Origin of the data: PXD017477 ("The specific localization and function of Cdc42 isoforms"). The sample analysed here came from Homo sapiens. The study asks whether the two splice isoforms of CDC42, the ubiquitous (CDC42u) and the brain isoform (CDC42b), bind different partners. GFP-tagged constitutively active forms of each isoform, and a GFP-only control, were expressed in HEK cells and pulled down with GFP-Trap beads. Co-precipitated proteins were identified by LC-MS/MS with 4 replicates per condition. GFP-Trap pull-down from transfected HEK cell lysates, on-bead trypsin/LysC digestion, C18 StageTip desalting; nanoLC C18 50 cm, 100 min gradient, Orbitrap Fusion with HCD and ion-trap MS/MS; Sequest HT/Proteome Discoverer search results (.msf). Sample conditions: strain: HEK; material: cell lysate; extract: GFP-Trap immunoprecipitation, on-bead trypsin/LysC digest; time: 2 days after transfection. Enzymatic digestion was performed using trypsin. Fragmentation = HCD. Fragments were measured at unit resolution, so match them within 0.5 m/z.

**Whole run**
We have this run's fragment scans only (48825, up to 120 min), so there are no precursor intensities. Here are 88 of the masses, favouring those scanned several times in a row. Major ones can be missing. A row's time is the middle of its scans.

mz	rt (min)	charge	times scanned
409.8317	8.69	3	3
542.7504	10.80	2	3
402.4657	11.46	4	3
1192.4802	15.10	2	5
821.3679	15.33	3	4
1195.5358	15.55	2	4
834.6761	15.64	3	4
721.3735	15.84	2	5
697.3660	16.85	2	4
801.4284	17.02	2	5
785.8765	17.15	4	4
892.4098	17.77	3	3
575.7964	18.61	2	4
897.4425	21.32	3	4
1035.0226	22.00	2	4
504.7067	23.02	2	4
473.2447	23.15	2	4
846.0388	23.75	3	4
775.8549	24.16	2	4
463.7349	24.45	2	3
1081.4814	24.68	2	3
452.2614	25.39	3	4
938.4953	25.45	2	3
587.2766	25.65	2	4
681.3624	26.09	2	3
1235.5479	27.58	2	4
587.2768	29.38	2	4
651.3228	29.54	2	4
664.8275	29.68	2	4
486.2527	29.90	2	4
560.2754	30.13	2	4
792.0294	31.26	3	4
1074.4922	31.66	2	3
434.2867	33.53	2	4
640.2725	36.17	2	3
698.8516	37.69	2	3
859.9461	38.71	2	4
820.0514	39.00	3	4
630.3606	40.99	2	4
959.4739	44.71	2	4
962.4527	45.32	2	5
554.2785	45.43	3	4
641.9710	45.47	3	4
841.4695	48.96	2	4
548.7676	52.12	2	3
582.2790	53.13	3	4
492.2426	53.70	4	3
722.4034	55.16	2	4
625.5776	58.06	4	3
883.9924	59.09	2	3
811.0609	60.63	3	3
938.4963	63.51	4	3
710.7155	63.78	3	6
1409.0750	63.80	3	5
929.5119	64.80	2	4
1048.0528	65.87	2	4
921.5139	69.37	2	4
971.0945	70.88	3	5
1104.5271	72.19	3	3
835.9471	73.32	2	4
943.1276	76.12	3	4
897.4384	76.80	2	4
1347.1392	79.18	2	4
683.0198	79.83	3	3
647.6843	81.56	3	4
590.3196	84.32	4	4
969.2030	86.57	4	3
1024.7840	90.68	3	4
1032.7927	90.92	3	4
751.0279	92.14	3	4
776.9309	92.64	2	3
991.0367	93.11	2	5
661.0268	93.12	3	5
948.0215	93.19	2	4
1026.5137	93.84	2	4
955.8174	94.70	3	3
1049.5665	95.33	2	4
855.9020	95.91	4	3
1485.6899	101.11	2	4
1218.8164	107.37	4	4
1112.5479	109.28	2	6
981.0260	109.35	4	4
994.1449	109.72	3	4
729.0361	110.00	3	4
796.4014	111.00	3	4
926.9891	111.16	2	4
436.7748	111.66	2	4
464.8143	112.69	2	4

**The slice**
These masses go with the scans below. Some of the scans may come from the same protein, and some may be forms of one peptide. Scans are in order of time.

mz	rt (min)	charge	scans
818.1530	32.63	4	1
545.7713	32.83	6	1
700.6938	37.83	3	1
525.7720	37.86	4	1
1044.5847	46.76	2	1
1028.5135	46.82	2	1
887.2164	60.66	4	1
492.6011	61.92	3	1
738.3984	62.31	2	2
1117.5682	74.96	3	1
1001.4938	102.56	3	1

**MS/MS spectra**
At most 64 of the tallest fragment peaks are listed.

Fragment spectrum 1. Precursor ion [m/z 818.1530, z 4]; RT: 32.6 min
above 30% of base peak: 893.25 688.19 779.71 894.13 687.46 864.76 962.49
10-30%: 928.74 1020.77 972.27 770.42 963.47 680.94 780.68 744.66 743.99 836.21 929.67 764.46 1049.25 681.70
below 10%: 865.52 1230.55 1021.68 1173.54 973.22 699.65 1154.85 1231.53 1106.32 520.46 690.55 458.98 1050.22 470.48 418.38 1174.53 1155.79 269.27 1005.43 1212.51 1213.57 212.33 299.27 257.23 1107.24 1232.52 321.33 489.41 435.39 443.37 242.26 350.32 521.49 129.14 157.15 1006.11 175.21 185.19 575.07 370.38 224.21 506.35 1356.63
Ions assigned: b(2) = 129.14; y(1)-H2O = 157.15; y(1) = 175.21; b(3) = 257.23; b(5) = 443.37; y(21)^3 = 680.94; y(13)^2 = 687.46; y(24)^3 or y(15)-H2O^2 = 770.42; y(15)^2 = 779.71; y(16)^2 = 836.21; y(17)^2 = 864.76; y(18)^2 = 893.25; y(19)^2 = 928.74; b(10) = 962.49; b(10) isotope = 963.47; y(20)^2 = 972.27; y(31)^3 = 1005.43; y(21)^2 = 1020.77; y(22)^2 = 1049.25; y(23)^2 = 1106.32; y(24)^2 = 1154.85; b(12) = 1173.54; b(12) isotope = 1174.53; b(13)-H2O = 1212.51; b(13) = 1230.55; b(13) isotope = 1231.53
Putative peptide: GAQGEPHDVAPNGPSAGGLAIPQSSSSSSRPPTR
Estimated probability: 99%

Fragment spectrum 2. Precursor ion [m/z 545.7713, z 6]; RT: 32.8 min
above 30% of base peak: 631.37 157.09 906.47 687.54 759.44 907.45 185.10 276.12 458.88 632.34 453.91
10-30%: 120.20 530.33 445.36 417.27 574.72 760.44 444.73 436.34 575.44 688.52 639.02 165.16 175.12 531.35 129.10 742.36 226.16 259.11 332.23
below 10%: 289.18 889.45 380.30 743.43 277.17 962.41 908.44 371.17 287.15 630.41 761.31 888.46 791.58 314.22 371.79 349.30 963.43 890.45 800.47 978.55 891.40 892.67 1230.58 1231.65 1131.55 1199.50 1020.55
The same neutral mass as scan 1, in a different charge state and at about the same time. Recurring here: scan 1's b(2), b(10), b(13), y(1) and y(13)^2.
Ions assigned: b(2) = 129.10; y(1)-H2O = 157.09; y(1) = 175.12; y(2)-NH3 = 259.11; y(2) = 276.12; b(4) = 314.22; y(8)^2 = 444.73; b(11)^2 = 530.33; y(11)^2 = 574.72; y(12)^2 = 639.02; y(13)^2 = 687.54; b(18)-H2O^2 = 791.58; b(20)^2 = 892.67; b(10) = 962.41; b(10) isotope = 963.43; b(13) = 1230.58; b(13) isotope = 1231.65
Putative peptide: GAQGEPHDVAPNGPSAGGLAIPQSSSSSSRPPTR
Estimated probability: 90%

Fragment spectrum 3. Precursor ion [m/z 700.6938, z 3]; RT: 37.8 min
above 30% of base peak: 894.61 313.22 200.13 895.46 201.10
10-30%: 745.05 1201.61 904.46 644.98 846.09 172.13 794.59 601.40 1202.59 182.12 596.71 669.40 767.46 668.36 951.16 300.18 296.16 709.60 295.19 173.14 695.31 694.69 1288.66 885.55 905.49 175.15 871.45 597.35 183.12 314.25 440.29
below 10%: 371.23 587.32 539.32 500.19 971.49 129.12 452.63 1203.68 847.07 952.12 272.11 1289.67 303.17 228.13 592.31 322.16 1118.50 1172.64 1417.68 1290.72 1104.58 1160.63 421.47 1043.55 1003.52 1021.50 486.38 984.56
Ions assigned: a(2) = 172.13; y(1) = 175.15; b(2)-H2O = 182.12; b(2) = 200.13; b(3)-H2O = 295.19; b(3)-NH3 = 296.16; y(2) = 303.17; b(3) = 313.22; y(3) = 440.29; y(7)^2 = 452.63; y(4) = 539.32; y(10)-H2O^2 = 592.31; y(16)^3 = 596.71; y(10)^2 = 601.40; y(11)^2 = 644.98; y(5) = 668.36; precursor-H2O^3 = 694.69; y(12)^2 = 709.60; y(13)^2 = 745.05; y(6) = 767.46; y(14)^2 = 794.59; y(15)^2 = 846.09; y(16)-H2O^2 = 885.55; y(16)^2 = 894.61; y(7) = 904.46; y(7) isotope = 905.49; y(17)^2 = 951.16; y(8) = 1003.52; y(9) = 1104.58; y(10) = 1201.61; y(10) isotope = 1202.59; y(11) = 1288.66; y(11) isotope = 1289.67; y(12) = 1417.68
Putative peptide: QALPCVAESPTVHVEVHQR
Estimated probability: 90%

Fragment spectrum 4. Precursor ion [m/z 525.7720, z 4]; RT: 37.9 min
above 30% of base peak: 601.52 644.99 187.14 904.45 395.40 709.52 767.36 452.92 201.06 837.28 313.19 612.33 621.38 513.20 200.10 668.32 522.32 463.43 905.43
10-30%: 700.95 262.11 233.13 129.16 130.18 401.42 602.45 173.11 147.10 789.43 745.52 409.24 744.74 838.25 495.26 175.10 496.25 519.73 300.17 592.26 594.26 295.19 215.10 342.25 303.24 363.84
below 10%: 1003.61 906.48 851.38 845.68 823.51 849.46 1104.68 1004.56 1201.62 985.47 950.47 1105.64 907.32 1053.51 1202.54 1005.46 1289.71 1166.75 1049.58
Same neutral mass as scan 3, at another charge and at about the same time. Shared peaks include that scan's y(7)^2, y(8), y(9), y(10), y(10)^2, y(11)^2, y(12)^2 and y(13)^2.
Ions assigned: y(1) = 175.10; b(2) = 200.10; b(3)-H2O = 295.19; y(2) = 303.24; b(3) = 313.19; b(7)^2 = 342.25; y(10)^3 = 401.42; y(7)^2 = 452.92; b(5)-H2O = 495.26; b(5) = 513.20; y(10)-H2O^2 = 592.26; b(6)-H2O = 594.26; y(10)^2 = 601.52; b(6) = 612.33; y(11)^2 = 644.99; y(5) = 668.32; y(12)^2 = 709.52; y(13)^2 = 744.74; y(6) = 767.36; y(7) = 904.45; y(7) isotope = 905.43; y(8)-H2O = 985.47; y(8) = 1003.61; y(8) isotope = 1004.56; y(9) = 1104.68; y(9) isotope = 1105.64; y(10) = 1201.62; y(10) isotope = 1202.54
Putative peptide: QALPCVAESPTVHVEVHQR
Estimated probability: 90%

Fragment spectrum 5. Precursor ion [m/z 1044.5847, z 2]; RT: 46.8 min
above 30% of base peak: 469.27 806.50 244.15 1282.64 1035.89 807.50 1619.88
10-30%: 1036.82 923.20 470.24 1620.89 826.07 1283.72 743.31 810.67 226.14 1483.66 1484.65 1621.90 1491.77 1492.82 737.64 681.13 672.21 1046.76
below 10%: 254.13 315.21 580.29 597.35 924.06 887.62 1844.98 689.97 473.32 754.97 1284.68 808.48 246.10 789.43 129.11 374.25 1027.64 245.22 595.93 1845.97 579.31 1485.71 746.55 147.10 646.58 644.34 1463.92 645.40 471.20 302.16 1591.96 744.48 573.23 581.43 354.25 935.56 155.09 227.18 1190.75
Ions assigned: y(1) = 147.10; a(2) or y(2)-H2O = 226.14; y(2) = 244.15; b(2) = 254.13; y(3) = 315.21; y(5) = 469.27; y(5) isotope = 470.24; y(6)-H2O = 579.31; y(6)-NH3 = 580.29; y(6)-NH3 isotope = 581.43; b(11)^2 = 595.93; y(6) = 597.35; b(13)^2 = 689.97; b(14)^2 = 746.55; b(7)-NH3 = 789.43; b(7) = 806.50; b(7) isotope = 807.50; b(15)^2 = 810.67; b(17)^2 = 887.62; b(18)^2 = 923.20; precursor-H2O^2 = 1035.89; b(11) = 1190.75; y(13) = 1282.64; y(13) isotope = 1283.72; a(14) = 1463.92; b(14) = 1491.77; b(14) isotope = 1492.82; b(15) = 1619.88; b(15) isotope = 1620.89; b(18) = 1844.98; b(18) isotope = 1845.97
Putative peptide: RPKPLVDPACITSIQPGAPK
Estimated probability: 90%

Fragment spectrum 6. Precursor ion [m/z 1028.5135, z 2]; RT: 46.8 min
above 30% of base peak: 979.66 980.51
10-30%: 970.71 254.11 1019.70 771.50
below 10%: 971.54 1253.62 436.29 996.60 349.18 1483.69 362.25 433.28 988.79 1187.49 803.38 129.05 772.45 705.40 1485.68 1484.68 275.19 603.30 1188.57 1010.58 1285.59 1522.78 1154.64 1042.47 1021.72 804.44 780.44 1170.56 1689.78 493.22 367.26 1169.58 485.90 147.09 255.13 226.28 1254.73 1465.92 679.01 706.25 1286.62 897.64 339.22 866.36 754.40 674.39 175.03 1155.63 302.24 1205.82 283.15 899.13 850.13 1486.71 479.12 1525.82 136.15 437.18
Ions assigned: y(1) = 147.09; a(2) = 226.28; b(2) = 254.11; y(3) = 275.19; b(3)-H2O = 349.18; y(4) = 362.25; b(3) = 367.26; y(5) = 433.28; b(4)-H3PO4 = 436.29; b(4)-H3PO4 isotope = 437.18; b(5)-H3PO4 = 493.22; y(7) = 603.30; y(8) = 674.39; b(7)-H3PO4 = 705.40; b(7)-H3PO4 isotope = 706.25; y(9)-NH3 = 754.40; y(9) = 771.50; y(9) isotope = 772.45; b(7) = 803.38; b(8)-H3PO4 = 804.44; precursor-H3PO4^2 = 979.66; y(11) = 996.60; precursor-H2O^2 = 1019.70; b(10)-H2O = 1042.47; y(13) = 1154.64; y(13) isotope = 1155.63; y(14) = 1253.62; y(14) isotope = 1254.73; b(12) = 1285.59; b(12) isotope = 1286.62; y(16) = 1465.92; y(17) = 1522.78; b(16)-H3PO4 = 1525.82; y(18) = 1689.78
Putative peptide: RPLS(+79.97)GPDVGTPQPAGLASGAK
Estimated probability: 98%

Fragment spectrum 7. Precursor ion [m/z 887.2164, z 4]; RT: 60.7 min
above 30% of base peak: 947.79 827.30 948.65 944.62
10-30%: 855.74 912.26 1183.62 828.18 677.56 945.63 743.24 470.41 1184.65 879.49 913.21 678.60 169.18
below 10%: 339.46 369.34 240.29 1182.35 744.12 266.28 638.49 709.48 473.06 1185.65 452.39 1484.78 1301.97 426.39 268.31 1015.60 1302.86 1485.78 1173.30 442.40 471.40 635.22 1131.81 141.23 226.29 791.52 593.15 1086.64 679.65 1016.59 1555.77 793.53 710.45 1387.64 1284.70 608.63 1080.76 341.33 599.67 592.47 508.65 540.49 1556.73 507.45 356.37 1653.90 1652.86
Ions assigned: b(3)-NH3 = 268.31; b(4) = 356.37; y(4) = 426.39; y(10)^2 = 473.06; b(6) = 540.49; y(13)^2 = 592.47; b(13)^2 = 599.67; y(7) = 677.56; b(16)^2 = 743.24; b(17)^2 = 791.52; b(9) = 793.53; y(18)^2 = 827.30; b(18)^2 = 855.74; b(19)^2 = 912.26; y(10) = 944.62; b(20)^2 = 947.79; y(11) = 1015.60; y(11) isotope = 1016.59; y(12) = 1086.64; b(24)^2 = 1131.81; b(25)-H2O^2 = 1173.30; b(25)^2 = 1182.35; y(13) = 1183.62; y(13) isotope = 1184.65; y(14) = 1284.70; b(28)^2 = 1301.97; y(15) = 1387.64; b(16) = 1484.78; b(16) isotope = 1485.78; y(17) = 1555.77; y(17) isotope = 1556.73; y(18) = 1652.86; y(18) isotope = 1653.90
Putative peptide: ARGAPSPGVLGPHASEPQLAPPACTPAAPAVPGPPGPR
Estimated probability: 90%

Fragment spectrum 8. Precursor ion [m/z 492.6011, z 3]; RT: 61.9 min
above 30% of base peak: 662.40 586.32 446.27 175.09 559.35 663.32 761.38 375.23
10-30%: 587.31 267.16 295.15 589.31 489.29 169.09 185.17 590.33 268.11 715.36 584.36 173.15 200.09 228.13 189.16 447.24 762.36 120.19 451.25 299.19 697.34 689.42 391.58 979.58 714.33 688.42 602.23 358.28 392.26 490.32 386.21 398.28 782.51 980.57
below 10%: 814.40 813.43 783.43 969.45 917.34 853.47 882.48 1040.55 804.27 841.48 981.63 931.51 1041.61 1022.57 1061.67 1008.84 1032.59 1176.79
Ions assigned: y(1) = 175.09; b(8)^2 or y(3)-NH3 = 358.28; y(3) = 375.23; y(4) = 446.27; y(4) isotope = 447.24; y(5) = 559.35; y(12)^2 = 589.31; b(7) = 602.23; y(6) = 662.40; y(6) isotope = 663.32; b(8)-H2O = 697.34; b(8) = 715.36; y(7) = 761.38; y(7) isotope = 762.36; b(9) = 814.40; b(10) = 917.34; y(9) = 931.51; y(10) = 1032.59
Putative peptide: IGEGSTGIVCIATVR
Estimated probability: 90%

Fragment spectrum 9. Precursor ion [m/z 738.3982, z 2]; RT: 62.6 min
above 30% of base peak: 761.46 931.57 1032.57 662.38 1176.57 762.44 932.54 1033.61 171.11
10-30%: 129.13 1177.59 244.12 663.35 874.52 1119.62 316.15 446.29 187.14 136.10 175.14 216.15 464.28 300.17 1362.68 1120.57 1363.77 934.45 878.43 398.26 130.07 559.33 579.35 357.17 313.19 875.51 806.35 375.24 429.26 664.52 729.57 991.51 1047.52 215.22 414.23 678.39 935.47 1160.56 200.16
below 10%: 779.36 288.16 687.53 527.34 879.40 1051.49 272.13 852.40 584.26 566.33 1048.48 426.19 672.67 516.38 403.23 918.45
Same neutral mass as scan 8, at another charge. Recurring here: that scan's y(1), y(3), y(4), y(5), y(6), y(7), y(9) and y(10).
Ions assigned: b(2) = 171.11; y(1) = 175.14; a(3) = 272.13; b(3) = 300.17; b(4) = 357.17; y(3) = 375.24; b(5)-H2O = 426.19; y(4)-NH3 = 429.26; y(4) = 446.29; b(6)-H2O = 527.34; y(5) = 559.33; b(7)-H2O = 584.26; y(6) = 662.38; y(6) isotope = 663.35; precursor-H2O^2 = 729.57; y(7) = 761.46; y(7) isotope = 762.44; y(8) = 874.52; y(8) isotope = 875.51; y(9) = 931.57; y(9) isotope = 932.54; y(10) = 1032.57; y(10) isotope = 1033.61; y(11) = 1119.62; y(11) isotope = 1120.57; y(12) = 1176.57; y(12) isotope = 1177.59; y(14) = 1362.68; y(14) isotope = 1363.77
Putative peptide: IGEGSTGIVCIATVR
Estimated probability: 90%

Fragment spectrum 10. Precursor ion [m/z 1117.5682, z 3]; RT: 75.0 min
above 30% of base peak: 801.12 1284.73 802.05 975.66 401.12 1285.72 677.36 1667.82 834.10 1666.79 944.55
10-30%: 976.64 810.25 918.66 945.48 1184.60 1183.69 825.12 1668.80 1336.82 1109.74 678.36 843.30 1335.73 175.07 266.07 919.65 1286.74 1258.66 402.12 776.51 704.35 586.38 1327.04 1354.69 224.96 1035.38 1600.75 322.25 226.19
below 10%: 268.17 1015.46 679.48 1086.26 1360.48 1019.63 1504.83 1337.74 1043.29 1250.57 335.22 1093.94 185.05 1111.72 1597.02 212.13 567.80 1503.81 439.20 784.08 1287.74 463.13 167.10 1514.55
Ions assigned: y(1) = 175.07; a(6) = 439.20; y(7) = 677.36; y(7) isotope = 678.36; y(8) = 776.51; b(18)-H2O^2 = 825.12; b(18)^2 = 834.10; y(18)^2 = 843.30; y(10) = 944.55; y(10) isotope = 945.48; y(11) = 1015.46; precursor-H2O^3 = 1111.72; y(13) = 1183.69; y(14) = 1284.73; y(14) isotope = 1285.72; y(28)^2 = 1336.82; b(15) = 1354.69; b(18) = 1666.79; b(18) isotope = 1667.82
Putative peptide: GAPSPGVLGPHASEPQLAPPAC[+31.9898]TPAAPAVPGPPGPR
Estimated probability: 35%

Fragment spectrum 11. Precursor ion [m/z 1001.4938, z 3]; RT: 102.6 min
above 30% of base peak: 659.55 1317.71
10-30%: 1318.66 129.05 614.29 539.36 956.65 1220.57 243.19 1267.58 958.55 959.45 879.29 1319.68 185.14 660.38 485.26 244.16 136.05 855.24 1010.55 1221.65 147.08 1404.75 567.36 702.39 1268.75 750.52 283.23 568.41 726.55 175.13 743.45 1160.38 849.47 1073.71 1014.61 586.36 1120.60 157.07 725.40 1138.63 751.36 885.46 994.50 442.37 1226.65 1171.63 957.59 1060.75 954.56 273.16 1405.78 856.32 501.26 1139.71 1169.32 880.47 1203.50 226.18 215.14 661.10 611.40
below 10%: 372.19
Ions assigned: y(1)-H2O = 129.05; imm Y = 136.05; y(1) = 147.08; a(2) = 215.14; b(2) = 243.19; b(4) = 485.26; b(5) = 614.29; y(11)^2 = 659.55; b(12)^2 = 743.45; y(6) or y(13)-H2O^2 = 750.52; y(8) = 1010.55; y(19)^2 = 1138.63; y(10) = 1220.57; y(10) isotope = 1221.65; y(11) = 1317.71; y(11) isotope = 1318.66; y(12) = 1404.75; y(12) isotope = 1405.78
Putative peptide: IEIEELQNEEEELSPPLMEYNINVK
Estimated probability: 99%

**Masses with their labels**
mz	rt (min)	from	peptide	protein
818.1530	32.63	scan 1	GAQGEPHDVAPNGPSAGGLAIPQSSSSSSRPPTR	PAK4
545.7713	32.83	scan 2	GAQGEPHDVAPNGPSAGGLAIPQSSSSSSRPPTR	PAK4
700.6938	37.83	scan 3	QALPCVAESPTVHVEVHQR	TRIP13
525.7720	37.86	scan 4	QALPCVAESPTVHVEVHQR	TRIP13
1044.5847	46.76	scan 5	RPKPLVDPACITSIQPGAPK	PAK4
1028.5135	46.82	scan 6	RPLS(+79.97)GPDVGTPQPAGLASGAK	PAK4
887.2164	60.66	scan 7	ARGAPSPGVLGPHASEPQLAPPACTPAAPAVPGPPGPR	PAK4
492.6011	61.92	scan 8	IGEGSTGIVCIATVR	PAK4
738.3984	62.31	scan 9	IGEGSTGIVCIATVR	PAK4
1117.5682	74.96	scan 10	GAPSPGVLGPHASEPQLAPPAC[+31.9898]TPAAPAVPGPPGPR (only a guess)	PAK4, if the peptide is right
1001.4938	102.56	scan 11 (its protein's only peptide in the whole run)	IEIEELQNEEEELSPPLMEYNINVK	DZIP3 (rests on one peptide)

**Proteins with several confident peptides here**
- Scans 1, 2, 5, 6, 7, 8 and 9: 5 peptides of Serine/threonine-protein kinase PAK 4 (PAK4, O96013). These scans cover residues 49-68, 178-198, 219-290 and 327-341 of its 591 residues. Scan 10 may belong here too.